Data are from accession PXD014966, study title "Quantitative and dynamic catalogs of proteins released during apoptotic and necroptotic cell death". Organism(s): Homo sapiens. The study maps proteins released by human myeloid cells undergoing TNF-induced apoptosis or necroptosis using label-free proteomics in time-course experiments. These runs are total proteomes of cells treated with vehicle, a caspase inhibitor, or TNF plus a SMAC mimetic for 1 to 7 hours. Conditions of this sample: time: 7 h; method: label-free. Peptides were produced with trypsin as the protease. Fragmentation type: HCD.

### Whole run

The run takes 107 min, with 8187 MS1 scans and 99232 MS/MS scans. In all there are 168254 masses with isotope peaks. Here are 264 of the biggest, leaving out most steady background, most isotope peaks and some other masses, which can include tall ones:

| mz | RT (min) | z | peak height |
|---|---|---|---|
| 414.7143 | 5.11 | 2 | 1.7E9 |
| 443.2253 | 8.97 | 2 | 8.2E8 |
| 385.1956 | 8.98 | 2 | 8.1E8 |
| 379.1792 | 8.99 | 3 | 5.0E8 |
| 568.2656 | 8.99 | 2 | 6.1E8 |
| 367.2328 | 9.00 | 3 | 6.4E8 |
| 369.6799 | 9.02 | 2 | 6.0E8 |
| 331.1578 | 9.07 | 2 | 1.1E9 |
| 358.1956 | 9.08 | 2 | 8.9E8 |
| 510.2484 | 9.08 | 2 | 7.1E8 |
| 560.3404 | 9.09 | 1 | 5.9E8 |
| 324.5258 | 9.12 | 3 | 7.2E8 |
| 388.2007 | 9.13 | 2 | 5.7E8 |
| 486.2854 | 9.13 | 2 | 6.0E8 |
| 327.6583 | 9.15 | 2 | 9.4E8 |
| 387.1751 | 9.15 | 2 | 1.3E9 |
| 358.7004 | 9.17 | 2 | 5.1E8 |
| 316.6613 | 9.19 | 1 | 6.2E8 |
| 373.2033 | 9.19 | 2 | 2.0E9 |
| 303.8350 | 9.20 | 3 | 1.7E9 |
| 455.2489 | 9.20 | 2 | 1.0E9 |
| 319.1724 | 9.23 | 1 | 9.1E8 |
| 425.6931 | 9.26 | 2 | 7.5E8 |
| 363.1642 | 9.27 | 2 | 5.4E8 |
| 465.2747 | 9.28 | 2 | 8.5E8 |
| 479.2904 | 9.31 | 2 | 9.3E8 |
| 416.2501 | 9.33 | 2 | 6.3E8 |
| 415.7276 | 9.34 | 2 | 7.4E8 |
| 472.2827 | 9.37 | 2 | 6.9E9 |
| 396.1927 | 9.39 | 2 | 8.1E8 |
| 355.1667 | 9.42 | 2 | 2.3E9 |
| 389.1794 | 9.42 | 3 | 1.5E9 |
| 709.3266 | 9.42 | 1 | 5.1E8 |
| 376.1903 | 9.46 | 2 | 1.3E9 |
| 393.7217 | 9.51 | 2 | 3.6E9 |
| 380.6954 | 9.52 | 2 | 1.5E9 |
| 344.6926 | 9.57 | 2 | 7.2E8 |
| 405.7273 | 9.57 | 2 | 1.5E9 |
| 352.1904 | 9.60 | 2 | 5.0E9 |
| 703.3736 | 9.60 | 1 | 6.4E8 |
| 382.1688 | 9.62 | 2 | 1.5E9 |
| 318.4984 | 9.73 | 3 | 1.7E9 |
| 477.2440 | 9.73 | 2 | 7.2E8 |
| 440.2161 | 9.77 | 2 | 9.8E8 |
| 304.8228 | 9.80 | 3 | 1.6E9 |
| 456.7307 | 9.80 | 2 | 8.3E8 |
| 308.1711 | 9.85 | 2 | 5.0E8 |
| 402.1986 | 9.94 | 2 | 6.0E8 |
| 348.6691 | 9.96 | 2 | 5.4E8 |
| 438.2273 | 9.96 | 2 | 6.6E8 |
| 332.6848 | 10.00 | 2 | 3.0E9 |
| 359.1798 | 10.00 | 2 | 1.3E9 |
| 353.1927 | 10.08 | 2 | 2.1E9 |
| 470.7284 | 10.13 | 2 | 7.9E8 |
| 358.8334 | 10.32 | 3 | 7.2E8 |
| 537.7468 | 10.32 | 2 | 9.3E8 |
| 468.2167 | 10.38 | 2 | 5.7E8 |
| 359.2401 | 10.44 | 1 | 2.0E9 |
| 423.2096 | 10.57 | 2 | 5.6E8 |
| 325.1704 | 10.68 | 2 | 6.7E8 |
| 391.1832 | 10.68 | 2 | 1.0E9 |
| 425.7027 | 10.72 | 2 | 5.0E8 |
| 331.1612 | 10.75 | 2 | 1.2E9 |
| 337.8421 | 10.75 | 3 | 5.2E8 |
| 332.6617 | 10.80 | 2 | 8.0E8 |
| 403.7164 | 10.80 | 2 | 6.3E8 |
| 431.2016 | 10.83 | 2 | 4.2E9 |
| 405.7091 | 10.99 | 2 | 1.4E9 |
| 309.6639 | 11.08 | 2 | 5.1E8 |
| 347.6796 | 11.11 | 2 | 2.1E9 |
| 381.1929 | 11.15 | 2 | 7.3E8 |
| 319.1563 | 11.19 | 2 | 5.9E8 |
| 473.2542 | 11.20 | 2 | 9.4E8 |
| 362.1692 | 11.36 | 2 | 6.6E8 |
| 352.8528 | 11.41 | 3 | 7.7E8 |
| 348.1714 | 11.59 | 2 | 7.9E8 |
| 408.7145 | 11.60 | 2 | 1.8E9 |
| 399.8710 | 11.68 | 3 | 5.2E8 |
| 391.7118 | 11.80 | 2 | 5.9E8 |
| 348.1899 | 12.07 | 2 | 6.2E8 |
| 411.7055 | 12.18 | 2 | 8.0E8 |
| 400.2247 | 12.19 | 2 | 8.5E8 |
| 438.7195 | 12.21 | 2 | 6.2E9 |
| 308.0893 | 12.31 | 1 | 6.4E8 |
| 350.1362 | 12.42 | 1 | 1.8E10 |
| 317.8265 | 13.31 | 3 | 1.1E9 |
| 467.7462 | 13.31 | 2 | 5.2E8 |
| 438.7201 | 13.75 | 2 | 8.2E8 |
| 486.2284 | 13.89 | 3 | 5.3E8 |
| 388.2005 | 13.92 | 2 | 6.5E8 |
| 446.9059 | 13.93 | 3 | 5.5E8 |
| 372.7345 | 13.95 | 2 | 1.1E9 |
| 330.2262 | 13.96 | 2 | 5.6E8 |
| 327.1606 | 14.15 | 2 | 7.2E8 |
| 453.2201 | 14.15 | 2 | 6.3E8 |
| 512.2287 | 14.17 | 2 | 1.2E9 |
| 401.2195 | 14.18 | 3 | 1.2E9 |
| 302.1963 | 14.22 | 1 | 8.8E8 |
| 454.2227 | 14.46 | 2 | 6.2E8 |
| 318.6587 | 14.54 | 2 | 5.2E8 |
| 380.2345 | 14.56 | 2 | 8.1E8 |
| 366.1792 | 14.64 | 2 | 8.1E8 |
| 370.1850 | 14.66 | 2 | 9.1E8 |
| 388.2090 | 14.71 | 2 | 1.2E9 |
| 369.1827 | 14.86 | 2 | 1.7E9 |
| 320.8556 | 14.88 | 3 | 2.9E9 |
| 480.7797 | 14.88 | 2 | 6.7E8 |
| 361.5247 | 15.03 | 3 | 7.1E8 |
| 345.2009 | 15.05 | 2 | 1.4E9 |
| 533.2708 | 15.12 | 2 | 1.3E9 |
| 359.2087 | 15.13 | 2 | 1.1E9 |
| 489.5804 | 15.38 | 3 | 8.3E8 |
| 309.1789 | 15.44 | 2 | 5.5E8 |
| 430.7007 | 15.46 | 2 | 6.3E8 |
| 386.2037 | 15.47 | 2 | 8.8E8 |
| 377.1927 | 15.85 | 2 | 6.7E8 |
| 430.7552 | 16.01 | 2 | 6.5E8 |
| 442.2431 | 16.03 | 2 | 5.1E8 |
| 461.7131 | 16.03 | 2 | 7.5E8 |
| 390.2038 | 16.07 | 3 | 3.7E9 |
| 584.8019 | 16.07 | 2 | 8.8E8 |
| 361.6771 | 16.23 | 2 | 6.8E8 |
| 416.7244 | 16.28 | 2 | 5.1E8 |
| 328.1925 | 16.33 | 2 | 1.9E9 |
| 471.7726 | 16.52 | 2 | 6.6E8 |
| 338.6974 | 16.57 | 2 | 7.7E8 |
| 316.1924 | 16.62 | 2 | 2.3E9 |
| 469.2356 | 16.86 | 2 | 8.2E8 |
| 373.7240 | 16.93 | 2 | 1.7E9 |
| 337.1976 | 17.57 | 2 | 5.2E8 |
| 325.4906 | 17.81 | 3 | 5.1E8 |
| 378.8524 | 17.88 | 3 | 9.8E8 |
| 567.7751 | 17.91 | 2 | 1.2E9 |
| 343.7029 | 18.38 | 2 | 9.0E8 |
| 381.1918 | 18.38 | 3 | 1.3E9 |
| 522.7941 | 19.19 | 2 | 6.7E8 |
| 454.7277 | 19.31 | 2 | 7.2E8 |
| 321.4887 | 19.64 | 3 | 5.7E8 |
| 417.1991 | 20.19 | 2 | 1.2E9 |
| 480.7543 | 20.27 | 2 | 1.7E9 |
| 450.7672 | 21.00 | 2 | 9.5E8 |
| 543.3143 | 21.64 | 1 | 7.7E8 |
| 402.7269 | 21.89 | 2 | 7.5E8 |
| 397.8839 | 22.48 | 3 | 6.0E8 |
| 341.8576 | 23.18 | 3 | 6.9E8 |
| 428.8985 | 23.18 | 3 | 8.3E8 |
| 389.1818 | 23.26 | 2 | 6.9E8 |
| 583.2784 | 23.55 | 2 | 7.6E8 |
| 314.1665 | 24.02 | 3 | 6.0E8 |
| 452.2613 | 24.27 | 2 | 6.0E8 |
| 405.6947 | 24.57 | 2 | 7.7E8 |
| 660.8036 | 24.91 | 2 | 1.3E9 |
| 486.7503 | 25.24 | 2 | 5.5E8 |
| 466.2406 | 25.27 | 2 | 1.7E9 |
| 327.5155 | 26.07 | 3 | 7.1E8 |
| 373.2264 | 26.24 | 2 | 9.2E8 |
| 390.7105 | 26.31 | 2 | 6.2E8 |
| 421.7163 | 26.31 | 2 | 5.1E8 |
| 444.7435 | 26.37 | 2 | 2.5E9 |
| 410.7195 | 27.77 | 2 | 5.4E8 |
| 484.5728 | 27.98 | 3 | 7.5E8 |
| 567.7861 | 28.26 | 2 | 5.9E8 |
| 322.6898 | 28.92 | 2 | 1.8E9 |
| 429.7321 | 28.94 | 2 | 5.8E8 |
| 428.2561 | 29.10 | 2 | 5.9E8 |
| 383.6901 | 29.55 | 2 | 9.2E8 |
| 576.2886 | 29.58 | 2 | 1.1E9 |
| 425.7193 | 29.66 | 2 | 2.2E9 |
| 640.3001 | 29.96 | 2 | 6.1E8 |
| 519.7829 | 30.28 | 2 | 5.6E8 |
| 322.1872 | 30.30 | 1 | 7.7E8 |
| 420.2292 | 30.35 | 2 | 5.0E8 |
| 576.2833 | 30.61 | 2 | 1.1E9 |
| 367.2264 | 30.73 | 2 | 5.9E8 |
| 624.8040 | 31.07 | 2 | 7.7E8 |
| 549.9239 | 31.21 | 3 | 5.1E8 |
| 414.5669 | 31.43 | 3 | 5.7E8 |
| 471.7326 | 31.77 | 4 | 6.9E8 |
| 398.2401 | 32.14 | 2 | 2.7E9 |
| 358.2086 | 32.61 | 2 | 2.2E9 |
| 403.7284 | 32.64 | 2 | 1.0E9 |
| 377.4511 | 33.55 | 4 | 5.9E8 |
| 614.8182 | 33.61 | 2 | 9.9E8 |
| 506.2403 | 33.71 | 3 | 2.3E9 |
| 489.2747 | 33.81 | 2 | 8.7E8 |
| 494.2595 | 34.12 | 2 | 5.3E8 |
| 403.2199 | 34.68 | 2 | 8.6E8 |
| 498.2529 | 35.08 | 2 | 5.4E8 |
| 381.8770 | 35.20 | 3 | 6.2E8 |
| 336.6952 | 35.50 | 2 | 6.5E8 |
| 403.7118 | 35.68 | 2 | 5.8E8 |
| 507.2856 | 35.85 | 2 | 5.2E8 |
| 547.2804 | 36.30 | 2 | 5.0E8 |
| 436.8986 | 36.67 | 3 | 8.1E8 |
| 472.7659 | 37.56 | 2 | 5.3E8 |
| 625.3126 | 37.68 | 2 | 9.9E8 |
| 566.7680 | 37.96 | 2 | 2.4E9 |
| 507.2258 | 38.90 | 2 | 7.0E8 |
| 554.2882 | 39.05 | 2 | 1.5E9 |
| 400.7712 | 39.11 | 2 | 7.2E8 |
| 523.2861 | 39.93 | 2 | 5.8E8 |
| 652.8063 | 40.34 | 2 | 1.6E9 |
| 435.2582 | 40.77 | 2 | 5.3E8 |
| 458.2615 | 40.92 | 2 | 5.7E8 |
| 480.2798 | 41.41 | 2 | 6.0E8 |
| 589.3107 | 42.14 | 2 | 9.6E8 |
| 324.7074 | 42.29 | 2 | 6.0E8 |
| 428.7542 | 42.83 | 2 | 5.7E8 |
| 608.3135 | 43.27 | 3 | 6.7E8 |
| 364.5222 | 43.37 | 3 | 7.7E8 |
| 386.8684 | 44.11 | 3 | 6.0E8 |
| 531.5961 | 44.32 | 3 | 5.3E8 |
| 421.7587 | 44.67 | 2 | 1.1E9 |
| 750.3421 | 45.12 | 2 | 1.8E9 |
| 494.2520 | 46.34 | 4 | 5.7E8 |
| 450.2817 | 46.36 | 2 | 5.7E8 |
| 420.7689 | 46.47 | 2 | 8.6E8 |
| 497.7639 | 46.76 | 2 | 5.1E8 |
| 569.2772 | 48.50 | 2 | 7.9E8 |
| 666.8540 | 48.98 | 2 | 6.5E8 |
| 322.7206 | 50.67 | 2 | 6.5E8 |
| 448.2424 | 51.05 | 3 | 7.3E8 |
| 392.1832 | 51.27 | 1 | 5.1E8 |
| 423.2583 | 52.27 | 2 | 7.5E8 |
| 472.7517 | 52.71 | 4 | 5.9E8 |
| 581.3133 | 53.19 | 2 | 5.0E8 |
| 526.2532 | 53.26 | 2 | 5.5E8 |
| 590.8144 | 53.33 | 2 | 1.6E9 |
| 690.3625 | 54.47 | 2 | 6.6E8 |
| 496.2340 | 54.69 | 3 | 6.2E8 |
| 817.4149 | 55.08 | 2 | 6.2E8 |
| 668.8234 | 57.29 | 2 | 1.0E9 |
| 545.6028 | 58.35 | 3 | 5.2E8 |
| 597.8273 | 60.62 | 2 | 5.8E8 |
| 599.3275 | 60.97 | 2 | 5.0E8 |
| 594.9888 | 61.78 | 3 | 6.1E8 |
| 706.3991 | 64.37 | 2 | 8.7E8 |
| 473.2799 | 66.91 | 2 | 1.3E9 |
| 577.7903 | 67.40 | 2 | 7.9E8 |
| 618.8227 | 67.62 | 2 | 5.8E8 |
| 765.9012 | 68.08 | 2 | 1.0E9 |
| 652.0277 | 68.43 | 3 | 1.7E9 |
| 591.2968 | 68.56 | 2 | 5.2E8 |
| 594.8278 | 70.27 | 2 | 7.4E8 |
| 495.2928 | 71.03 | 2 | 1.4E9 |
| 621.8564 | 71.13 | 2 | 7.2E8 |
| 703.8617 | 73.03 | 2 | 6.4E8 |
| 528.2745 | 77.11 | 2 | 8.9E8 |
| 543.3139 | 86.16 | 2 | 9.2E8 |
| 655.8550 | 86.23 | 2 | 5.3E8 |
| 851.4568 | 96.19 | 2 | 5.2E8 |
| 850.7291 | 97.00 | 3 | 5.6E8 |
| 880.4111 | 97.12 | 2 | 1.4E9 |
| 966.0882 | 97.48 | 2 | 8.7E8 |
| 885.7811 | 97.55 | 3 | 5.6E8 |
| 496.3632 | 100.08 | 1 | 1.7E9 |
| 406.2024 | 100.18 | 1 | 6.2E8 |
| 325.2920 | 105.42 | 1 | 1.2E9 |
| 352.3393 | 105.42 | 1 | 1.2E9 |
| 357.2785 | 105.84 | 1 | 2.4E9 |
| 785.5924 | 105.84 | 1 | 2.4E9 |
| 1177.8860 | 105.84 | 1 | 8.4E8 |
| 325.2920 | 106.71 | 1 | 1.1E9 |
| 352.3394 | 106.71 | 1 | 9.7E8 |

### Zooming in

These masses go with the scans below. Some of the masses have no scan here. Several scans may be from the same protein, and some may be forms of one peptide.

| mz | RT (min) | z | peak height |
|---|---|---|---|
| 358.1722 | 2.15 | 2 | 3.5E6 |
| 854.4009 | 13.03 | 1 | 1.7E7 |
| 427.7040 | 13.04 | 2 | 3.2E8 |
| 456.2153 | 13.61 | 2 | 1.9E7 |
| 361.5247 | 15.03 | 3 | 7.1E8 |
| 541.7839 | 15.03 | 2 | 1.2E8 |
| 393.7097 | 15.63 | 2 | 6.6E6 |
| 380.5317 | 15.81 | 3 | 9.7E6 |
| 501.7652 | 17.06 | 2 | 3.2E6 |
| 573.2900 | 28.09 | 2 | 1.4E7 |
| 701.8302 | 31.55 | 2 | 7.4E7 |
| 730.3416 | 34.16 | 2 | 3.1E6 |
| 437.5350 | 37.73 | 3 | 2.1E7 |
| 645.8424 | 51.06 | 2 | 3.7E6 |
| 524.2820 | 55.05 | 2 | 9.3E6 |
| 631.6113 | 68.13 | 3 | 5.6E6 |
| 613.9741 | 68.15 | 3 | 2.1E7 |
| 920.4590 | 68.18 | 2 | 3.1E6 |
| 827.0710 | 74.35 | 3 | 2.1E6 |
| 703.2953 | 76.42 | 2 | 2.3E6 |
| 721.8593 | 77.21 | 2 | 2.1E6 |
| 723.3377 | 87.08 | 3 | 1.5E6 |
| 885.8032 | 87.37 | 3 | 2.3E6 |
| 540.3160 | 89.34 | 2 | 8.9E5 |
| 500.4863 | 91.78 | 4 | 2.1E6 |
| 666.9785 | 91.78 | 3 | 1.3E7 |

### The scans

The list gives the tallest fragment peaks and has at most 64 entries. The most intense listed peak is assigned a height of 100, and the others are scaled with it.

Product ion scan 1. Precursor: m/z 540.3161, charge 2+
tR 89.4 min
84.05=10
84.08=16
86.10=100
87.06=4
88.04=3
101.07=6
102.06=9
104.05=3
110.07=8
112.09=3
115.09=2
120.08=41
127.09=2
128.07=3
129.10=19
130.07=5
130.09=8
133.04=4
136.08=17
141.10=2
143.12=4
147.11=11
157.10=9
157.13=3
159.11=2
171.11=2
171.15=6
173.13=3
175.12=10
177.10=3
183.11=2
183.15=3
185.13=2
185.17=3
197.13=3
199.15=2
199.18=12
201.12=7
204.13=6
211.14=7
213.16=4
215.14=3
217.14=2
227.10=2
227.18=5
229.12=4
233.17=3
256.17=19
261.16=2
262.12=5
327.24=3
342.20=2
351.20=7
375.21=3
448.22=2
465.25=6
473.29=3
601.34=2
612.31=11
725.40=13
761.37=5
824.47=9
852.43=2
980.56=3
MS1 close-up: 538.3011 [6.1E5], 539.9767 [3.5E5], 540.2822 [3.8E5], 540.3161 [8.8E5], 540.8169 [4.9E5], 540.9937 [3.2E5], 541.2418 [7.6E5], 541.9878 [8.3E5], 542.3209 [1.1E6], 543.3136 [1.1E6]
Best candidate: VGVVLFNFGK [0.99]
Ions assigned:
m/z 86.10: imm. L/I
m/z 120.08: imm. F
m/z 129.10: a_2
m/z 256.17: b_3
m/z 84.08: imm. K-NH3
m/z 725.40: y_6
m/z 147.11: y_1
m/z 612.31: y_5
m/z 157.10: b_2
m/z 824.47: y_7
m/z 130.09: y_1-NH3
m/z 351.20: y_3
m/z 465.25: y_4
m/z 171.15: int(VV-CO)
m/z 204.13: y_2
m/z 262.12: int(FN)
m/z 87.06: imm. N
m/z 213.16: int(VL)
m/z 185.17: int(VL-CO)
m/z 375.21: int(LFN)
m/z 233.17: int(LF-CO)
m/z 980.56: y_9
m/z 448.22: y_4-NH3
m/z 199.15: int(VV)
m/z 261.16: int(LF)

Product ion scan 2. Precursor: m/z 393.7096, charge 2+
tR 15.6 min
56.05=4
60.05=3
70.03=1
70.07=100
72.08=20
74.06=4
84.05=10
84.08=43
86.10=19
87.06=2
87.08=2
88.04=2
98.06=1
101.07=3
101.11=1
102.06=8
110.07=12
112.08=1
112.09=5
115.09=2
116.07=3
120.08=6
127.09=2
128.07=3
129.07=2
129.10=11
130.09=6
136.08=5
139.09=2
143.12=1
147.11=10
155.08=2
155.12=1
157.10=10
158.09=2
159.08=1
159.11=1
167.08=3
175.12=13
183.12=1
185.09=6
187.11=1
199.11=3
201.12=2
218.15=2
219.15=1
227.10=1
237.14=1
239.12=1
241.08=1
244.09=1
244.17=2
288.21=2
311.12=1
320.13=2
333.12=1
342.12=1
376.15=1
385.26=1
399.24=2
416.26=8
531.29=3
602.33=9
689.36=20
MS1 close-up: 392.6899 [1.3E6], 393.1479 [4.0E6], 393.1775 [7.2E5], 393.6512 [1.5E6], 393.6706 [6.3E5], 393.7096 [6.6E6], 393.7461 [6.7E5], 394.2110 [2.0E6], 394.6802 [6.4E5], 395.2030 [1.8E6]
Best candidate: PSADQIR [0.99]
Ions assigned:
m/z 70.07: imm. P
m/z 689.36: y_6
m/z 86.10: imm. L/I
m/z 175.12: y_1
m/z 84.05: imm. Q-NH3
m/z 157.10: a_2
m/z 602.33: y_5
m/z 416.26: y_3
m/z 185.09: b_2
m/z 112.09: imm. R-NH3
m/z 101.07: imm. Q
m/z 167.08: b_2-H2O
m/z 531.29: y_4
m/z 60.05: imm. S
m/z 88.04: imm. D
m/z 288.21: y_2
m/z 158.09: y_1-NH3
m/z 399.24: y_3-NH3
m/z 244.09: int(DQ)
m/z 159.08: int(SA)

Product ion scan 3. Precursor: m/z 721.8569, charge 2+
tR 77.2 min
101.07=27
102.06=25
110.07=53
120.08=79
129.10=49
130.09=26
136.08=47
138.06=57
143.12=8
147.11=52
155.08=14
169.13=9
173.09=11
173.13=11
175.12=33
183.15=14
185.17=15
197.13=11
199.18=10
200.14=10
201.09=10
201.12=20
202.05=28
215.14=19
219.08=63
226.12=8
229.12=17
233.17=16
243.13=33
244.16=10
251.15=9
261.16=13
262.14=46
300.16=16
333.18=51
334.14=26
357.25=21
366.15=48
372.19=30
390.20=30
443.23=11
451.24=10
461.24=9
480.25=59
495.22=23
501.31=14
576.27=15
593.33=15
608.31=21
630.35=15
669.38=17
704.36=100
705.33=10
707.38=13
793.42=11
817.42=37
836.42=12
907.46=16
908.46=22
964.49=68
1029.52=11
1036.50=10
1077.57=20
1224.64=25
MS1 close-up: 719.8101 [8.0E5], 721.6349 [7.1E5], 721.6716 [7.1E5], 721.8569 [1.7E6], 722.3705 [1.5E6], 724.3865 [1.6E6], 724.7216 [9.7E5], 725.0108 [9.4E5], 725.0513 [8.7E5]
Best candidate: AM(ox)FIFLSNAGAER [0.90]
Ions assigned:
m/z 120.08: imm. F
m/z 964.49: y_9
m/z 219.08: b_2
m/z 366.15: b_3
m/z 817.42: y_8
m/z 175.12: y_1
m/z 1224.64: y_11
m/z 102.06: imm. E
m/z 1077.57: y_10
m/z 155.08: b_2-CH4SO

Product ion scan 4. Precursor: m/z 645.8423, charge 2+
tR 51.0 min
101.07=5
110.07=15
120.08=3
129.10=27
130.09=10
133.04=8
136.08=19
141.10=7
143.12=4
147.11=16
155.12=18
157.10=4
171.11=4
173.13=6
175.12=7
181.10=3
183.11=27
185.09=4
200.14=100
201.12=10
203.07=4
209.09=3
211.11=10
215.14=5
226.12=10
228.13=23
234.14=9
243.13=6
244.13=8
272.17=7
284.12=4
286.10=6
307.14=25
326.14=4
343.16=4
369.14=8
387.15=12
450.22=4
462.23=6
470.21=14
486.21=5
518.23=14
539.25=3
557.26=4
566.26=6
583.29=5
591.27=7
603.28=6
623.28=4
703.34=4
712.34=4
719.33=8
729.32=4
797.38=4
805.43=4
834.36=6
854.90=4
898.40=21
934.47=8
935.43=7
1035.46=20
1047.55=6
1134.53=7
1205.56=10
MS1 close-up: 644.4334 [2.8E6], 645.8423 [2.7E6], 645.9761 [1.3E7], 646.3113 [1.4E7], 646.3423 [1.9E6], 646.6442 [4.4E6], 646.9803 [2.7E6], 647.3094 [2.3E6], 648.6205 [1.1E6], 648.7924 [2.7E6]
Best candidate: DKLELEITDSK [0.90]
Ions assigned:
m/z 129.10: y_1-H2O
m/z 147.11: y_1
m/z 226.12: b_2-H2O
m/z 130.09: y_1-NH3
m/z 234.14: y_2
m/z 934.47: y_8
m/z 244.13: b_2
m/z 1047.55: y_9
m/z 805.43: y_7
m/z 450.22: y_4

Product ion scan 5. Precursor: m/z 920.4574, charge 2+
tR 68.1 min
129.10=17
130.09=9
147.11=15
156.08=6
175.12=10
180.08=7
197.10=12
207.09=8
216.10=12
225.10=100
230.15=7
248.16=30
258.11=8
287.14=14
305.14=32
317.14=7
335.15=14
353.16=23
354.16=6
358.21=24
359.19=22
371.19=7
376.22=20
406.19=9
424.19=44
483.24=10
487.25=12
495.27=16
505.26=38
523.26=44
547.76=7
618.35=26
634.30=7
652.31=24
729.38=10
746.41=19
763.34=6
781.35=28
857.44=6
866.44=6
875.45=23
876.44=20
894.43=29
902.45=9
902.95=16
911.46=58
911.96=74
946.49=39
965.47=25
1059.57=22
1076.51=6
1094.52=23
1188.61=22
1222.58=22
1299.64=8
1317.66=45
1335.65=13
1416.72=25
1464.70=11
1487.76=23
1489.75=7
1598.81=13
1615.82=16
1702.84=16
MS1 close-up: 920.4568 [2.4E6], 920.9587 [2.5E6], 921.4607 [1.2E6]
Best candidate: HSQAVEELAEQLEQTK [0.99]
Ions assigned:
m/z 225.10: b_2
m/z 911.96: prec-NH3++
m/z 911.46: prec-H2O++
m/z 1317.66: y_11
m/z 523.26: b_5
m/z 424.19: b_4
m/z 946.49: y_8
m/z 505.26: y_4
m/z 248.16: y_2
m/z 894.43: b_8
m/z 781.35: b_7
m/z 618.35: y_5
m/z 965.47: b_9
m/z 1416.72: y_12
m/z 358.21: y_3-H2O
m/z 652.31: b_6
m/z 875.45: y_7
m/z 1487.76: y_13
m/z 1094.52: b_10
m/z 353.16: b_3
m/z 359.19: y_3-NH3
m/z 1059.57: y_9
m/z 1188.61: y_10
m/z 1222.58: b_11
m/z 376.22: y_3
m/z 746.41: y_6
m/z 129.10: y_1-H2O
m/z 1702.84: y_15
m/z 1615.82: y_14
m/z 495.27: a_5
m/z 147.11: y_1
m/z 335.15: b_3-H2O
m/z 287.14: int(SQA)
m/z 1335.65: b_12
m/z 1598.81: y_14-NH3
m/z 197.10: a_2
m/z 216.10: int(SQ)
m/z 487.25: y_4-H2O
m/z 1464.70: b_13
m/z 729.38: y_6-NH3
m/z 483.24: b_9++
m/z 130.09: y_1-NH3
m/z 406.19: b_4-H2O
m/z 207.09: b_2-H2O
m/z 258.11: int(EQ)
m/z 1299.64: y_11-H2O
m/z 634.30: b_6-H2O
m/z 371.19: int(EQL)
m/z 230.15: y_2-H2O
m/z 547.76: b_10++
m/z 857.44: y_7-H2O
m/z 1076.51: b_10-H2O
m/z 866.44: a_8
m/z 763.34: b_7-H2O

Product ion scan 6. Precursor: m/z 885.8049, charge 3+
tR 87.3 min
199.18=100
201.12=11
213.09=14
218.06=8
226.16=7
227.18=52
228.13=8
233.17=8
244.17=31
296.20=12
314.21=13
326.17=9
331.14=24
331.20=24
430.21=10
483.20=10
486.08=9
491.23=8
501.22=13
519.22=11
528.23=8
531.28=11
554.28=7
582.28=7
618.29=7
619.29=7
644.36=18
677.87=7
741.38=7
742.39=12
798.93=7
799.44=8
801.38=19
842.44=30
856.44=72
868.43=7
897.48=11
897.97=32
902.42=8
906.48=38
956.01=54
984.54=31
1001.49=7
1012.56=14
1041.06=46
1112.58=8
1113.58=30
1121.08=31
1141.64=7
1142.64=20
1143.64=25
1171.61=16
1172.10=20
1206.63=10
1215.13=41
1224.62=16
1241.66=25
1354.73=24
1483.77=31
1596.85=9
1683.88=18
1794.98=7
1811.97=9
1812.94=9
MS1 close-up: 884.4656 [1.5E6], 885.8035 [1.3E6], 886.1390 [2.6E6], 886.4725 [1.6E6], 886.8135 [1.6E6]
Best candidate: unassigned

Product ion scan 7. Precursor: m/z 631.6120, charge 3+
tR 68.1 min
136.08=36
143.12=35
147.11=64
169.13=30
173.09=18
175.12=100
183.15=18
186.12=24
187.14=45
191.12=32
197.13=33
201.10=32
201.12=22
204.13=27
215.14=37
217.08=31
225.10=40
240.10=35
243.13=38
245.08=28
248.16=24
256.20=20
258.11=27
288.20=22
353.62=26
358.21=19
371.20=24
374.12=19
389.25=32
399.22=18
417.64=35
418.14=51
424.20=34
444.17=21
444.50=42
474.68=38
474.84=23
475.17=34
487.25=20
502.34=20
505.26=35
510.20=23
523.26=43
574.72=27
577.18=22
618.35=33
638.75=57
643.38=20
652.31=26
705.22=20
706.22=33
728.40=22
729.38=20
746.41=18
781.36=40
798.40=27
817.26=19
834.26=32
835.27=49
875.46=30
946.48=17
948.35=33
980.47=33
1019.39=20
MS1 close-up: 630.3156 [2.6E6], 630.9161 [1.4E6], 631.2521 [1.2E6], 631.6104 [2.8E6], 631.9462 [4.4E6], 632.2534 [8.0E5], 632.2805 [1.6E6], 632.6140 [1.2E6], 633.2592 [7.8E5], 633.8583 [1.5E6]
Compared with scan 5, the neutral mass is about 52.91 Da heavier. Shared peaks include scan 5's b_5, y_1, y_2, y_4, y_5, y_6, y_7 and y_8. Shifted by that mass: that scan's b_6 to 705.22, b_7 to 834.26.
Best candidate: HSQAVEELAEQLEQTK with an iron(III) ion in place of three protons (+52.911 Da) (unlocalised) [0.90]
Ions assigned:
m/z 147.11: y_1
m/z 523.26: b_5
m/z 225.10: b_2
m/z 505.26: y_4
m/z 417.64: b_7++
m/z 424.20: b_4
m/z 618.35: y_5
m/z 834.26: b_7
m/z 875.46: y_7
m/z 248.16: y_2
m/z 728.40: y_6-H2O
m/z 487.25: y_4-H2O
m/z 729.38: y_6-NH3
m/z 705.22: b_6
m/z 358.21: y_3-H2O
m/z 746.41: y_6
m/z 946.48: y_8

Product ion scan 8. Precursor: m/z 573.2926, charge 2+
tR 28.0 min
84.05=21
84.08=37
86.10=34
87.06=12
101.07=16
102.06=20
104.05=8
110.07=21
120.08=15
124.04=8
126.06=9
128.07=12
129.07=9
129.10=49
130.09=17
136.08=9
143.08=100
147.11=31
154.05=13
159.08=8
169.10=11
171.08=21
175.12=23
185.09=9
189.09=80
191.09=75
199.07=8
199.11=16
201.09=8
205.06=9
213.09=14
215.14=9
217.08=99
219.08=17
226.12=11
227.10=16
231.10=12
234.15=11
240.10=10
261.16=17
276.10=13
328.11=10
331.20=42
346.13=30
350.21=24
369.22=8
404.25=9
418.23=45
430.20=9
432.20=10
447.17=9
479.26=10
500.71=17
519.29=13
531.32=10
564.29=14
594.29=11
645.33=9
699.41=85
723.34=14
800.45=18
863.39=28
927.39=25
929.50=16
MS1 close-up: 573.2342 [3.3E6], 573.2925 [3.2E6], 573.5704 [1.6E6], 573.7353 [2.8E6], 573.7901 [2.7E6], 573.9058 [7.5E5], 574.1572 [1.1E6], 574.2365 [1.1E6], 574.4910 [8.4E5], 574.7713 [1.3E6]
Best candidate: SEETPAISPSK [0.90]
Ions assigned:
m/z 217.08: b_2
m/z 699.41: y_7
m/z 189.09: a_2
m/z 129.10: y_1-H2O
m/z 418.23: y_4
m/z 331.20: y_3
m/z 84.08: imm. K-NH3
m/z 86.10: imm. L/I
m/z 147.11: y_1
m/z 346.13: b_3
m/z 350.21: y_7++
m/z 84.05: imm. E-H2O
m/z 102.06: imm. E
m/z 800.45: y_8
m/z 130.09: y_1-NH3
m/z 929.50: y_9
m/z 199.11: int(TP)
m/z 213.09: int(ET-H2O)
m/z 564.29: prec-H2O++
m/z 231.10: int(ET)
m/z 234.15: y_2
m/z 169.10: int(PA)
m/z 328.11: b_3-H2O
m/z 531.32: y_5
m/z 185.09: int(SP)
m/z 447.17: b_4
m/z 369.22: int(PAIS)
m/z 199.07: b_2-H2O

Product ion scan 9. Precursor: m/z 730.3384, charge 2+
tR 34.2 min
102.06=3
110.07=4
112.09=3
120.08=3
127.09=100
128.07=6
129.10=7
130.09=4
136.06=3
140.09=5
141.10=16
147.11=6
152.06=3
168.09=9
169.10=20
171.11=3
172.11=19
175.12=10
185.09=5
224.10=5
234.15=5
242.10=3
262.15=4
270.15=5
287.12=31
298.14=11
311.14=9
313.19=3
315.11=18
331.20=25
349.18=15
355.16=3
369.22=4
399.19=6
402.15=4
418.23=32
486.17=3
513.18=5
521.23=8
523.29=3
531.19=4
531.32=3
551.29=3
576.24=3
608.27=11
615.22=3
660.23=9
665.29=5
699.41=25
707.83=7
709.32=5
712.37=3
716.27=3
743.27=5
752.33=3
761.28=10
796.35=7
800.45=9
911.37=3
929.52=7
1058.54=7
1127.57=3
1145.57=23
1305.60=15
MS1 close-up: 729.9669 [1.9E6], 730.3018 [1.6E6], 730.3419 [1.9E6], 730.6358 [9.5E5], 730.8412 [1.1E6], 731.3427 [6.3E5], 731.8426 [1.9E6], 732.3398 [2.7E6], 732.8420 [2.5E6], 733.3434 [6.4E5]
Against scan 8, this peptide measures about 314.09 Da heavier. Shared peaks include scan 8's y_1, y_2, y_3, y_4, y_5, y_7 and y_8. Moved by the same mass: scan 8's b_2 to 531.19 (b_4 here), b_3 to 660.23 (b_5 here), b_4 to 761.28 (b_6 here).
Best candidate: (cam)-PC(cam)SEETPAISPSK [0.85]
Ions assigned:
m/z 127.09: a_1
m/z 418.23: y_4
m/z 287.12: a_2
m/z 699.41: y_7
m/z 331.20: y_3
m/z 1145.57: y_11
m/z 169.10: int(PA)
m/z 315.11: b_2
m/z 141.10: int(PA-CO)
m/z 1305.60: y_12
m/z 761.28: b_6
m/z 800.45: y_8
m/z 660.23: b_5
m/z 1058.54: y_10
m/z 129.10: y_1-H2O
m/z 147.11: y_1
m/z 399.19: int(ETPA)
m/z 185.09: int(SP)
m/z 743.27: b_6-H2O
m/z 270.15: int(TPA)
m/z 234.15: y_2
m/z 513.18: b_4-H2O
m/z 402.15: b_3
m/z 531.19: b_4
m/z 369.22: int(PAIS)
m/z 130.09: y_1-NH3
m/z 531.32: y_5
m/z 313.19: y_3-H2O
m/z 1127.57: y_11-H2O
m/z 102.06: imm. E

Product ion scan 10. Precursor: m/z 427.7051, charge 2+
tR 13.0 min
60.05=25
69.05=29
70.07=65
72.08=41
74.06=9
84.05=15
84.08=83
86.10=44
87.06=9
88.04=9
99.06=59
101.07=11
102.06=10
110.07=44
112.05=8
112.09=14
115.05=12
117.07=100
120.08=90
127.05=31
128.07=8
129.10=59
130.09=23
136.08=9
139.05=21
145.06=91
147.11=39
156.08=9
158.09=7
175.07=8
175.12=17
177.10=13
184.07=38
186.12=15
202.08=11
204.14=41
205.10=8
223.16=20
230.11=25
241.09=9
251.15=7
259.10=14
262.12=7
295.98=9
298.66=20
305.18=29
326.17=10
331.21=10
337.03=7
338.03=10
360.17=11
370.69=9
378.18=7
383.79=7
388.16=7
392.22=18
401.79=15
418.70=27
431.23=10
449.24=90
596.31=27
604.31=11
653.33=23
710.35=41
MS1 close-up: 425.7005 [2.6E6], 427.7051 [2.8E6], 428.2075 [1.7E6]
Best candidate: GSGGFGSTGK [0.99]
Ions assigned:
m/z 117.07: a_2
m/z 145.06: b_2
m/z 120.08: imm. F
m/z 449.24: y_5
m/z 84.08: imm. K-NH3
m/z 129.10: y_1-H2O
m/z 204.14: y_2
m/z 710.35: y_8
m/z 147.11: y_1
m/z 184.07: b_3-H2O
m/z 127.05: b_2-H2O
m/z 305.18: y_3
m/z 418.70: prec-H2O++
m/z 596.31: y_6
m/z 60.05: imm. S
m/z 653.33: y_7
m/z 130.09: y_1-NH3
m/z 298.66: y_6++
m/z 392.22: y_4
m/z 186.12: y_2-H2O
m/z 259.10: b_4
m/z 177.10: int(GF-CO)
m/z 115.05: int(GG)
m/z 202.08: b_3
m/z 431.23: y_5-H2O
m/z 87.06: int(GG-CO)
m/z 74.06: imm. T
m/z 241.09: b_4-H2O
m/z 205.10: int(GF)
m/z 388.16: b_5-H2O
m/z 262.12: int(GGF)

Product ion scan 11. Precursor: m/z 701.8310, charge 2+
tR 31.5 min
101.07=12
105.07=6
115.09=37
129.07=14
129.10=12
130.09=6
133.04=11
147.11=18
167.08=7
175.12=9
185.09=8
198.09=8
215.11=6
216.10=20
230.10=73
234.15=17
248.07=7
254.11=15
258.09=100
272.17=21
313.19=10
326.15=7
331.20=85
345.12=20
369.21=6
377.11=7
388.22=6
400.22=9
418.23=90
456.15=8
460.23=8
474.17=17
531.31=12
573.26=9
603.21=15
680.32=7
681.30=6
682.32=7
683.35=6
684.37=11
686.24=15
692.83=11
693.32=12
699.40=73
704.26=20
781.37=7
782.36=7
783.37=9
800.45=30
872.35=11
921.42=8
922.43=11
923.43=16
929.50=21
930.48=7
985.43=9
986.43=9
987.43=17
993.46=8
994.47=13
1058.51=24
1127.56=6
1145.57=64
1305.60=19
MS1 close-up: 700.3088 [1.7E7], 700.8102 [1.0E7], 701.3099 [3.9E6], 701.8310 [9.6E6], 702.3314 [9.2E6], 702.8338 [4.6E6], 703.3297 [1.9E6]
Relative to scan 9, this peptide measures about 57.01 Da lighter. Shared peaks include scan 9's y_2, y_3, y_4, y_5, y_7, y_8, y_11 and y_12. Shifted by that mass: scan 9's b_2 to 258.09, b_3 to 345.12, b_4 to 474.17, b_5 to 603.21, b_6 to 704.26.
Best candidate: PC(cam)SEETPAISPSK [0.99]
Ions assigned:
m/z 258.09: b_2
m/z 418.23: y_4
m/z 331.20: y_3
m/z 699.40: y_7
m/z 230.10: a_2
m/z 1145.57: y_11
m/z 800.45: y_8
m/z 929.50: y_9
m/z 345.12: b_3
m/z 704.26: b_6
m/z 1305.60: y_12
m/z 147.11: y_1
m/z 234.15: y_2
m/z 474.17: b_4
m/z 603.21: b_5
m/z 686.24: b_6-H2O
m/z 531.31: y_5
m/z 129.10: y_1-H2O
m/z 693.32: prec-NH3++
m/z 692.83: prec-H2O++
m/z 133.04: imm. C(cam)
m/z 872.35: b_8
m/z 313.19: y_3-H2O
m/z 400.22: y_4-H2O
m/z 986.43: b_9 isotope
m/z 985.43: b_9
m/z 185.09: int(SP)
m/z 456.15: b_4-H2O
m/z 377.11: int(C(cam)SE)
m/z 248.07: int(C(cam)S)
m/z 167.08: int(SP-H2O)
m/z 130.09: y_1-NH3
m/z 1127.56: y_11-H2O
m/z 369.21: int(PAIS)
Another precursor seems to contribute: GASQAGM(ox)TGYGMPR/2 at m/z 700.31, with b_2 129.07, y_1 175.12, b_3 216.10, y_2 272.17, y_4 460.23, y_6 680.32, y_7 781.37

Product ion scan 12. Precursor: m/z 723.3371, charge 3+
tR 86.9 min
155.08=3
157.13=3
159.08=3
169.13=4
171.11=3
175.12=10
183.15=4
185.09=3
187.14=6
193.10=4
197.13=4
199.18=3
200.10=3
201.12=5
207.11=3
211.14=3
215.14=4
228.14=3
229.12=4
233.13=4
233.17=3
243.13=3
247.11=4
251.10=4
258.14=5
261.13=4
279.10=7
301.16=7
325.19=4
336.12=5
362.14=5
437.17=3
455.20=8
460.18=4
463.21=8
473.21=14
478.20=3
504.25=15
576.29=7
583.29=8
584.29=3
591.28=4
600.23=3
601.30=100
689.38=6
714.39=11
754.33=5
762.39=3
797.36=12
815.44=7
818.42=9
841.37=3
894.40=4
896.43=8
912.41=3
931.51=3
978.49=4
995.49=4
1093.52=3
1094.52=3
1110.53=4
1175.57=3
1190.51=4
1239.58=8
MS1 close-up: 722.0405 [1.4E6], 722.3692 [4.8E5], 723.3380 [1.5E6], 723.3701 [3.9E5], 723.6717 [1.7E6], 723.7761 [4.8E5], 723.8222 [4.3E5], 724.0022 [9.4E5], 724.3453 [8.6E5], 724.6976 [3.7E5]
Best candidate: AAGYDLYSAYDYTIPPMEK [0.99]
Ions assigned:
m/z 601.30: y_5
m/z 504.25: y_4
m/z 714.39: y_6
m/z 455.20: int(PPME)
m/z 583.29: y_5-H2O
m/z 1239.58: y_10-NH3
m/z 279.10: int(YD)
m/z 815.44: y_7
m/z 301.16: y_5++
m/z 187.14: int(TI-CO)
m/z 336.12: int(GYD)
m/z 754.33: b_7
m/z 201.12: int(DL-CO)
m/z 258.14: y_2-H2O
m/z 183.15: int(IP-CO)
m/z 460.18: b_5-H2O
m/z 1190.51: b_11
m/z 251.10: int(YS)
m/z 591.28: b_6
m/z 215.14: int(TI)
m/z 894.40: b_9-H2O
m/z 197.13: int(TI-H2O)
m/z 229.12: int(DL)
m/z 978.49: y_8
m/z 912.41: b_9
m/z 478.20: b_5
m/z 211.14: int(IP)
m/z 841.37: b_8
m/z 1094.52: y_9 isotope
m/z 159.08: int(SA)
m/z 200.10: b_3
m/z 437.17: int(SAYD)
m/z 1093.52: y_9

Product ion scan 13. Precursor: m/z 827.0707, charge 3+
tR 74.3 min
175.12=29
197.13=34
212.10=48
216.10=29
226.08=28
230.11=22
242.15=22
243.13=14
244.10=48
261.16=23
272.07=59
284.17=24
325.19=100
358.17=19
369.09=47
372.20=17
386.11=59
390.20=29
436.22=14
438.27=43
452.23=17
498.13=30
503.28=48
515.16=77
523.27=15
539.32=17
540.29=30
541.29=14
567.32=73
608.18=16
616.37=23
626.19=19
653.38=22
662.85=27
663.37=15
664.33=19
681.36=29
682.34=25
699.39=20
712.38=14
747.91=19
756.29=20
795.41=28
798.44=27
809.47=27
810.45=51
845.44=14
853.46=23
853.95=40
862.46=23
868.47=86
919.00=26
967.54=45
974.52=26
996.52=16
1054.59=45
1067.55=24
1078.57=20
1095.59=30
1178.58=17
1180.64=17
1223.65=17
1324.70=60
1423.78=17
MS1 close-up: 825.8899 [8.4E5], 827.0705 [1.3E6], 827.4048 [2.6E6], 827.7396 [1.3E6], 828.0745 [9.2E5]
Best candidate: C(cam)Q(-nh3)NEQLQTAVTQQVSQIQQHK [0.60] / C(cam)QN(-nh3)EQLQTAVTQQVSQIQQHK [0.15]
Same sequence; the site is what is uncertain.
Ions assigned (top candidate):
m/z 868.47: y_7
m/z 515.16: b_4
m/z 1324.70: y_11
m/z 386.11: b_3
m/z 272.07: b_2
m/z 212.10: int(QT-H2O)
m/z 244.10: int(NE)
m/z 369.09: b_3-NH3
m/z 967.54: y_8
m/z 853.95: y_15-NH3++
m/z 540.29: y_4
m/z 498.13: b_4-NH3
m/z 1095.59: y_9
m/z 216.10: int(SQ)
m/z 226.08: int(Q(-nh3)N)
m/z 662.85: y_11++
m/z 798.44: y_14++
m/z 919.00: y_16++
m/z 974.52: y_17-NH3++
m/z 284.17: y_2
m/z 862.46: y_15++
m/z 853.46: y_15-H2O++
m/z 230.11: int(QT)
m/z 653.38: y_5
m/z 242.15: int(QL)
m/z 1078.57: y_9-NH3
m/z 756.29: b_6
m/z 747.91: y_13++
m/z 626.19: b_5-NH3
m/z 358.17: int(TQQ)
m/z 1423.78: y_12
m/z 1223.65: y_10
m/z 523.27: y_4-NH3
m/z 712.38: y_12++

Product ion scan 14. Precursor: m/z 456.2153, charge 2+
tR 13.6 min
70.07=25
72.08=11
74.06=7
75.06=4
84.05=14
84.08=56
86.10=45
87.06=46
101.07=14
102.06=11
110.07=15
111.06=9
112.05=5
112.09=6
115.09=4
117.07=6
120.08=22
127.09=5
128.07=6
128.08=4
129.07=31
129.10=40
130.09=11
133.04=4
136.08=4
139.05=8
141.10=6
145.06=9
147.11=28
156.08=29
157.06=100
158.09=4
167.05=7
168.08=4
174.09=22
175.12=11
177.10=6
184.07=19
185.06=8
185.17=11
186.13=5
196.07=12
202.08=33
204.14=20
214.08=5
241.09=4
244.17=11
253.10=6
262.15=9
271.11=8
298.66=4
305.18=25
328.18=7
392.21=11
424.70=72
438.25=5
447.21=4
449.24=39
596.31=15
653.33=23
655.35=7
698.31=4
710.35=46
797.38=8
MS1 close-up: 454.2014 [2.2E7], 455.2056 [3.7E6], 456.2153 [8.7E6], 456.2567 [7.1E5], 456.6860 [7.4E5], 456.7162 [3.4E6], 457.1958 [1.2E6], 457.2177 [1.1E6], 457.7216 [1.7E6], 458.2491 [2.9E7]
Relative to scan 10, the neutral mass is about 57.02 Da heavier. The peaks in common include scan 10's y_2, y_3, y_4, y_5, y_6, y_6++, y_7 and y_8. Moved by the same mass: that scan's b_2 to 202.08.
Best candidate: (cam)-GSGGFGSTGK [0.85]
Ions assigned:
m/z 84.08: imm. K-NH3
m/z 710.35: y_8
m/z 87.06: a_1
m/z 129.10: y_1-H2O
m/z 449.24: y_5
m/z 202.08: b_2
m/z 147.11: y_1
m/z 305.18: y_3
m/z 653.33: y_7
m/z 174.09: a_2
m/z 120.08: imm. F
m/z 204.14: y_2
m/z 184.07: b_2-H2O
m/z 596.31: y_6
m/z 130.09: y_1-NH3
m/z 392.21: y_4
m/z 797.38: y_9
m/z 74.06: imm. T
m/z 186.13: y_2-H2O
m/z 241.09: b_3-H2O
m/z 298.66: y_6++
m/z 447.21: prec-H2O++

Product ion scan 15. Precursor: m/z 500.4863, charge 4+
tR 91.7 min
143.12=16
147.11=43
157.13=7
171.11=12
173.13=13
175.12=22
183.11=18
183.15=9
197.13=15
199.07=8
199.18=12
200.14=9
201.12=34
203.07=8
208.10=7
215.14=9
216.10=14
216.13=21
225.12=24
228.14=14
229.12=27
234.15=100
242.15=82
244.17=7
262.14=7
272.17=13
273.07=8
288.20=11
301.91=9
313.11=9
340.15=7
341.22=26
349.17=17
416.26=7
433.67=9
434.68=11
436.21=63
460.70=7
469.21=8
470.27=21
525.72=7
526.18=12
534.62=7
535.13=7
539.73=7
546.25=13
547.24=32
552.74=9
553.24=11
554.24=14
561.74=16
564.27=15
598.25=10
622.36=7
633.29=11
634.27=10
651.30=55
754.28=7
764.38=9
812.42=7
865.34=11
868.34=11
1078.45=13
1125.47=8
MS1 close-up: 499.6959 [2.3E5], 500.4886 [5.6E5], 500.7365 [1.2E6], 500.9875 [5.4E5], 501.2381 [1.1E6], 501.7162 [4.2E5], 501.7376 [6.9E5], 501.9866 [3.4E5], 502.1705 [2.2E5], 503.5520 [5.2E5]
Best candidate: LQVELDNVTGLLSQSDSK with an iron(III) ion in place of three protons (+52.911 Da); the site is not settled [0.90]
Ions assigned:
m/z 234.15: y_2
m/z 242.15: b_2
m/z 436.21: y_4
m/z 651.30: y_6
m/z 147.11: y_1
m/z 201.12: int(VT)
m/z 547.24: y_5-NH3
m/z 229.12: int(VE)
m/z 341.22: b_3
m/z 225.12: b_2-NH3
m/z 216.13: y_2-H2O
m/z 183.11: int(VT-H2O)
m/z 349.17: y_3
m/z 143.12: int(GL-CO)
m/z 564.27: y_5
m/z 216.10: int(SQ)
m/z 228.14: int(QV)
m/z 173.13: int(VT-CO)
m/z 171.11: int(GL)
m/z 633.29: y_6-H2O
m/z 865.34: b_7
m/z 634.27: y_6-NH3
m/z 764.38: y_7
m/z 200.14: int(QV-CO)
m/z 203.07: int(SD)

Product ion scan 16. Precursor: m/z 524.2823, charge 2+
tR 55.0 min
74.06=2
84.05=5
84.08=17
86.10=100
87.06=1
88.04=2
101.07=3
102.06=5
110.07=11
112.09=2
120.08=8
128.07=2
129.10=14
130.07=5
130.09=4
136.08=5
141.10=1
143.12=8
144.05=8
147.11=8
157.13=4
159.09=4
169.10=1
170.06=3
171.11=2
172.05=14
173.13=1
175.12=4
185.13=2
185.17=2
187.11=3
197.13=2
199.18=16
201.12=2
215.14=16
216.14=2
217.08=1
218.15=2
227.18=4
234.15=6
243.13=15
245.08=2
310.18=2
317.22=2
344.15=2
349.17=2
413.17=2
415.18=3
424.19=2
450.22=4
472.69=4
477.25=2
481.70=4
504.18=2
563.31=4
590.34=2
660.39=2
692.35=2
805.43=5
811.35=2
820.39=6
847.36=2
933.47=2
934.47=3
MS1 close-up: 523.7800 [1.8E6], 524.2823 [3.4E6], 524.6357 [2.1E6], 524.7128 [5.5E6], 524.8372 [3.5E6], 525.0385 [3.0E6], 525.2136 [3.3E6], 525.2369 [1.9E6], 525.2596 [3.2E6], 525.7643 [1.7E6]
Relative to scan 4, this peptide measures about 243.12 Da lighter. The peaks in common include that scan's y_1, y_2, y_4, y_7 and y_8.
Best candidate: LELEITDSK [0.99]
Ions assigned:
m/z 86.10: imm. L/I
m/z 84.08: imm. K-NH3
m/z 215.14: a_2
m/z 243.13: b_2
m/z 129.10: y_1-H2O
m/z 147.11: y_1
m/z 234.15: y_2
m/z 84.05: imm. E-H2O
m/z 102.06: imm. E
m/z 805.43: y_7
m/z 130.09: y_1-NH3
m/z 563.31: y_5
m/z 450.22: y_4
m/z 934.47: y_8
m/z 692.35: y_6
m/z 88.04: imm. D
m/z 349.17: y_3
m/z 74.06: imm. T
m/z 217.08: int(TD)

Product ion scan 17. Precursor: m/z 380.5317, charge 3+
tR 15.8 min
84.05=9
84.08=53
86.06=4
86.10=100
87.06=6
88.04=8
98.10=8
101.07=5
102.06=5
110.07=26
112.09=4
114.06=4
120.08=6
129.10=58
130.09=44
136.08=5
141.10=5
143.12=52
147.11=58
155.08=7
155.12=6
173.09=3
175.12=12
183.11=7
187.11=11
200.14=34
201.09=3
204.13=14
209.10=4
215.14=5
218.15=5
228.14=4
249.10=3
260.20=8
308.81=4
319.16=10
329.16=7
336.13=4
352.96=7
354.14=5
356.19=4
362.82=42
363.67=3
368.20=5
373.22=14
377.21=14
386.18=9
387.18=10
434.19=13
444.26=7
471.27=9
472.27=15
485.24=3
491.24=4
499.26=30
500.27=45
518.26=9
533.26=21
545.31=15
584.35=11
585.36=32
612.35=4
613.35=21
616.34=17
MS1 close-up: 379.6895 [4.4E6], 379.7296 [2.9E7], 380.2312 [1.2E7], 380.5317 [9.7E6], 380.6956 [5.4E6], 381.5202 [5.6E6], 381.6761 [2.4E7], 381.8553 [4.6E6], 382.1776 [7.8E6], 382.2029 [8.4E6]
Best candidate: (cam)-LSEHATAPTR [0.65]
Ions assigned:
m/z 86.10: imm. L/I
m/z 143.12: a_1
m/z 110.07: imm. H
m/z 616.34: y_6
m/z 545.31: y_5
m/z 373.22: y_3
m/z 377.21: y_7++
m/z 175.12: y_1
m/z 387.18: b_3
m/z 84.05: imm. E-H2O
m/z 444.26: y_4
m/z 102.06: imm. E
m/z 354.14: int(SEH)
m/z 368.20: y_7-H2O++
m/z 112.09: imm. R-NH3
m/z 336.13: int(SEH-H2O)
m/z 356.19: y_3-NH3
m/z 485.24: y_9++

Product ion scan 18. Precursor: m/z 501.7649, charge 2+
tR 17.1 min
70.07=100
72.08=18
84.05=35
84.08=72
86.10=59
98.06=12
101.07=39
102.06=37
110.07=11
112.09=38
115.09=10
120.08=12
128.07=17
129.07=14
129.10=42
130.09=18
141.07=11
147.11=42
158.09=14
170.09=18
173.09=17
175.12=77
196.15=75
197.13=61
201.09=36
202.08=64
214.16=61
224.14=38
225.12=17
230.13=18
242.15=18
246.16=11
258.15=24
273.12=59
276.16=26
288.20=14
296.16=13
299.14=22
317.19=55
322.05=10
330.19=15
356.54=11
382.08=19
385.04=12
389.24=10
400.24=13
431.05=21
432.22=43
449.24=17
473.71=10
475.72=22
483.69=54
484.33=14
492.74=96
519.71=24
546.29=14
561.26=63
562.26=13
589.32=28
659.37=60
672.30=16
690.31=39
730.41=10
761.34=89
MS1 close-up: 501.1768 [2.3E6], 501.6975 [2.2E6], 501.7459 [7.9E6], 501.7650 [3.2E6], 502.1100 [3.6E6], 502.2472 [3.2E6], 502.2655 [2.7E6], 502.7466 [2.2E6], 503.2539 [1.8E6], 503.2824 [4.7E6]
Best candidate: SNAAPLSNTK [0.99]
Ions assigned:
m/z 70.07: imm. P
m/z 84.08: imm. K-NH3
m/z 202.08: b_2
m/z 659.37: y_6
m/z 273.12: b_3
m/z 86.10: imm. L/I
m/z 147.11: y_1
m/z 129.10: y_1-H2O
m/z 130.09: y_1-NH3
m/z 449.24: y_4
m/z 330.19: y_6++
m/z 730.41: y_7
Another precursor seems to contribute: QLAEEDAAR/2 at m/z 501.75, with y_1 175.12, b_2 242.15, y_2 246.16, y_3 317.19, y_4 432.22, y_5 561.26, y_6 690.31, y_7 761.34

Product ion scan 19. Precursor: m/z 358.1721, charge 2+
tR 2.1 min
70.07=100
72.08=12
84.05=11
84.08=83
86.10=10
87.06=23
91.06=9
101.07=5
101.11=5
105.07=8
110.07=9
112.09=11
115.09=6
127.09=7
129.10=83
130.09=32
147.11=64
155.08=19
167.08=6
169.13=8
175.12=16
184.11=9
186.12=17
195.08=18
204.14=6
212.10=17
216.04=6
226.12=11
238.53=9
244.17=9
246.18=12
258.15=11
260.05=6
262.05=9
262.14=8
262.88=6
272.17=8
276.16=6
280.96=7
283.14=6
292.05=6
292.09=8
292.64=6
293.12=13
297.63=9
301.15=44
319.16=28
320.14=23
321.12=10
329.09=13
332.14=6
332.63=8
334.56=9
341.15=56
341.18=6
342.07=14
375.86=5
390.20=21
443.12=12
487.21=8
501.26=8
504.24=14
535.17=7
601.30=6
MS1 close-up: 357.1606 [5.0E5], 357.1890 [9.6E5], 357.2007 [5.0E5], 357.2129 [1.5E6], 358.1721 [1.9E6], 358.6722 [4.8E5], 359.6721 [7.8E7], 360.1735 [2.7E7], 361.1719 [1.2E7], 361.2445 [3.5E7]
Best candidate: NPNAGDK [0.99]
Ions assigned:
m/z 70.07: imm. P
m/z 129.10: y_1-H2O
m/z 84.08: imm. K-NH3
m/z 147.11: y_1
m/z 301.15: y_6++
m/z 130.09: y_1-NH3
m/z 319.16: y_3
m/z 87.06: a_1
m/z 390.20: y_4
m/z 195.08: b_2-NH3
m/z 212.10: b_2
m/z 504.24: y_5
m/z 184.11: a_2
m/z 262.14: y_2
m/z 487.21: y_5-NH3
m/z 292.64: y_6-NH3++
m/z 601.30: y_6
m/z 283.14: int(PNA)
m/z 101.11: imm. K

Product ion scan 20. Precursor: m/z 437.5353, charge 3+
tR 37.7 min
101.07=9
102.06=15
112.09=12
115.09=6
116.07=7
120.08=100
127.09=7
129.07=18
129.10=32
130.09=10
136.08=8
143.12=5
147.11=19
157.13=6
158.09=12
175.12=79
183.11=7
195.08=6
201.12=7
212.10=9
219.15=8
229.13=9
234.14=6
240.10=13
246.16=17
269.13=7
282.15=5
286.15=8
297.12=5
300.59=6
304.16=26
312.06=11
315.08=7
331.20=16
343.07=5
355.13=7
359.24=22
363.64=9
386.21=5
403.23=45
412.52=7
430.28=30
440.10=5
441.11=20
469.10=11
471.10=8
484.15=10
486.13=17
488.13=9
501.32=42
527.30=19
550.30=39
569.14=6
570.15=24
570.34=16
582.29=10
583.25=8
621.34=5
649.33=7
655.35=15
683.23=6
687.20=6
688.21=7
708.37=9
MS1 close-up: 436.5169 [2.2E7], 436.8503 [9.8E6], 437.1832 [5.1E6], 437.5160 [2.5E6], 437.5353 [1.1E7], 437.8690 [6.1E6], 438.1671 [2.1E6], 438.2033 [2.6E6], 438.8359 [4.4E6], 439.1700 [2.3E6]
Best candidate: KEEELQAALAR with an iron(III) ion in place of three protons (+52.911 Da); the site is not settled [0.90]
Ions assigned:
m/z 175.12: y_1
m/z 501.32: y_5
m/z 430.28: y_4
m/z 359.24: y_3
m/z 246.16: y_2
m/z 102.06: imm. E
m/z 112.09: imm. R-NH3
m/z 158.09: y_1-NH3
m/z 229.13: y_2-NH3
m/z 101.07: imm. Q
m/z 569.14: b_4
m/z 440.10: b_3

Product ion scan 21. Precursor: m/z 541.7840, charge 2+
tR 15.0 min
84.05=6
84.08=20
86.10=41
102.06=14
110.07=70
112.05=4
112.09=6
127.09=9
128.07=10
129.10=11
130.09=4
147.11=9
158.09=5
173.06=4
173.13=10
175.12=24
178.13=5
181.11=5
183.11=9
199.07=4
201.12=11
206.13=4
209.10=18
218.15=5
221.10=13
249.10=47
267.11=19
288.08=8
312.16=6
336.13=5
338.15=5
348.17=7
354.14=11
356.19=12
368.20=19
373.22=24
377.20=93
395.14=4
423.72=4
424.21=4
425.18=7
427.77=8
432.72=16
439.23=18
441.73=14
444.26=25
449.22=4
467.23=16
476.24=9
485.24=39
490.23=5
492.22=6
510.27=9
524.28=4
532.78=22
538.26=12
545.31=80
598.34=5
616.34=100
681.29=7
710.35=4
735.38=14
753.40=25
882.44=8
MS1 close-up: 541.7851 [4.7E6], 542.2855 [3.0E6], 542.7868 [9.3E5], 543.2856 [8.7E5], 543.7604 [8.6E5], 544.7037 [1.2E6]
Best candidate: LSEHATAPTR [0.99]
Ions assigned:
m/z 616.34: y_6
m/z 377.20: y_7++
m/z 545.31: y_5
m/z 110.07: imm. H
m/z 249.10: int(EH-H2O)
m/z 86.10: imm. L/I
m/z 485.24: y_9++
m/z 753.40: y_7
m/z 444.26: y_4
m/z 373.22: y_3
m/z 175.12: y_1
m/z 532.78: prec-H2O++
m/z 368.20: y_7-H2O++
m/z 267.11: int(EH)
m/z 209.10: int(HA)
m/z 439.23: a_4
m/z 432.72: y_8-H2O++
m/z 467.23: b_4
m/z 441.73: y_8++
m/z 102.06: imm. E
m/z 538.26: b_5
m/z 356.19: y_3-NH3
m/z 354.14: int(SEH)
m/z 201.12: b_2
m/z 173.13: a_2
m/z 183.11: b_2-H2O
m/z 476.24: y_9-H2O++
m/z 510.27: a_5
m/z 882.44: y_8
m/z 425.18: int(SEHA)
m/z 312.16: b_3-H2O
m/z 84.05: imm. E-H2O
m/z 112.09: imm. R-NH3
m/z 336.13: int(SEH-H2O)
m/z 598.34: y_6-H2O
m/z 338.15: int(EHA)
m/z 181.11: int(HA-CO)
m/z 158.09: y_1-NH3
m/z 710.35: b_7
m/z 449.22: b_4-H2O

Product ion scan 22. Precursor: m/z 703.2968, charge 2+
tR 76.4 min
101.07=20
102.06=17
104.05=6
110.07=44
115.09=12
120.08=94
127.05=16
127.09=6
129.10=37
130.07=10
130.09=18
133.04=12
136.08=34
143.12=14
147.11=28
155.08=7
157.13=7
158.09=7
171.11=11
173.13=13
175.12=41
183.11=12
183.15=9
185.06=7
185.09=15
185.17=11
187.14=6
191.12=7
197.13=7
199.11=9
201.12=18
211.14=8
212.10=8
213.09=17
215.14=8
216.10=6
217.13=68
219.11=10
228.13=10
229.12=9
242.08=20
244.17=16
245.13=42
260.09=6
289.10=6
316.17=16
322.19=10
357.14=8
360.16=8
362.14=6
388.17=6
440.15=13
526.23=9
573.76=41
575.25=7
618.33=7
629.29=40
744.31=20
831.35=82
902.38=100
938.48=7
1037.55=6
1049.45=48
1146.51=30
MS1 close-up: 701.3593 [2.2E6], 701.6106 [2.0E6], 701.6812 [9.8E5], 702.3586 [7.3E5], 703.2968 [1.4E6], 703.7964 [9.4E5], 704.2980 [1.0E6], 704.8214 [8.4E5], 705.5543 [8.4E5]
Best candidate: GSDPFASDC(cam)FFR [0.99]
Ions assigned:
m/z 902.38: y_7
m/z 120.08: imm. F
m/z 831.35: y_6
m/z 217.13: int(PF-CO)
m/z 1049.45: y_8
m/z 245.13: int(PF)
m/z 573.76: y_9++
m/z 175.12: y_1
m/z 629.29: y_4
m/z 1146.51: y_9
m/z 242.08: b_3-H2O
m/z 744.31: y_5
m/z 213.09: int(DP)
m/z 127.05: b_2-H2O
m/z 316.17: int(PFA)
m/z 185.09: int(DP-CO)
m/z 133.04: imm. C(cam)
m/z 322.19: y_2
m/z 219.11: int(FA)
m/z 360.16: int(DPF)
m/z 357.14: b_4
m/z 158.09: y_1-NH3
m/z 575.25: b_6
m/z 191.12: int(FA-CO)
m/z 260.09: b_3

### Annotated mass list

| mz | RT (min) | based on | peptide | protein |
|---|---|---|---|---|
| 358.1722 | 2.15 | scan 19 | NPNAGDK | DNAJA2 |
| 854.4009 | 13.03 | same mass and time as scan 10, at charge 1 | GSGGFGSTGK | DUT |
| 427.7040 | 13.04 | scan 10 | GSGGFGSTGK | DUT |
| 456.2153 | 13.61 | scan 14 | (cam)-GSGGFGSTGK | DUT |
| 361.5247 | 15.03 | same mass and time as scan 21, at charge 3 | LSEHATAPTR | DUT |
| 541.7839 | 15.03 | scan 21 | LSEHATAPTR | DUT |
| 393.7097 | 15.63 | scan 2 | PSADQIR | PHF3 |
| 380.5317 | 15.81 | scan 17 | (cam)-LSEHATAPTR (uncertain) | DUT, if the peptide is right |
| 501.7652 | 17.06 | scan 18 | SNAAPLSNTK | PHF3 |
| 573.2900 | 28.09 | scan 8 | SEETPAISPSK | a variant or close relative of DUT |
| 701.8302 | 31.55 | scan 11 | PC(cam)SEETPAISPSK | a variant or close relative of DUT |
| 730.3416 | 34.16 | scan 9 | (cam)-PC(cam)SEETPAISPSK | a variant or close relative of DUT |
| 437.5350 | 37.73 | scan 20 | KEEELQAALAR with an iron(III) ion in place of three protons (+52.911 Da); the site is not settled | MYH9 (or a close relative) |
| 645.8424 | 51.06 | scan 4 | DKLELEITDSK | USO1 |
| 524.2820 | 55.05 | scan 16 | LELEITDSK | USO1 |
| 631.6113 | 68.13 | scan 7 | HSQAVEELAEQLEQTK with an iron(III) ion in place of three protons (+52.911 Da); the site is not settled | MYH9 |
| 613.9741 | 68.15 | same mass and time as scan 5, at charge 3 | HSQAVEELAEQLEQTK | MYH9 |
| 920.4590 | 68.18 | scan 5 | HSQAVEELAEQLEQTK | MYH9 |
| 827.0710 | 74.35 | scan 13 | C(cam)Q(-nh3)NEQLQTAVTQQVSQIQQHK (uncertain) | USO1, if the peptide is right |
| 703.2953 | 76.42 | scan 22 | GSDPFASDC(cam)FFR | EPS15 |
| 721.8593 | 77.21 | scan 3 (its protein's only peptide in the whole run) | AM(ox)FIFLSNAGAER | TOR1A (rests on one peptide) |
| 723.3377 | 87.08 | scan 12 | AAGYDLYSAYDYTIPPMEK | DUT |
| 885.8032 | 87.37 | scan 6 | unknown | - |
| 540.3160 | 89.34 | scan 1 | VGVVLFNFGK | DUT |
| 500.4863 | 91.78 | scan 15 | LQVELDNVTGLLSQSDSK + an iron(III) ion in place of three protons (+52.911 Da) (site open) | MYH9 |
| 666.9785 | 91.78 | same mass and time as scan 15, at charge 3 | LQVELDNVTGLLSQSDSK with an iron(III) ion in place of three protons (+52.911 Da) (unlocalised) | MYH9 |

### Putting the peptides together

- Scans 1, 8, 9, 10, 11, 12, 14 and 21: 6 peptides of Deoxyuridine 5'-triphosphate nucleotidohydrolase, mitochondrial (DUT, P33316) or of its close relatives. Scan 17 may belong here too.
- Scans 2 and 18: 2 peptides of PHD finger protein 3 (PHF3, Q92576). These scans cover residues 150-159 and 922-928 of its 2039 residues.
- Scans 4 and 16: 2 peptides of General vesicular transport factor p115 (USO1, O60763). These scans cover residues 893-903 of its 962 residues. Scan 13 may belong here too.
- Scans 5, 7, 15 and 20: 3 peptides of Myosin-9 (MYH9, P35579). These scans cover residues 1081-1091, 1194-1209 and 1278-1295 of its 1960 residues. 1 of the peptides could also come from a close relative.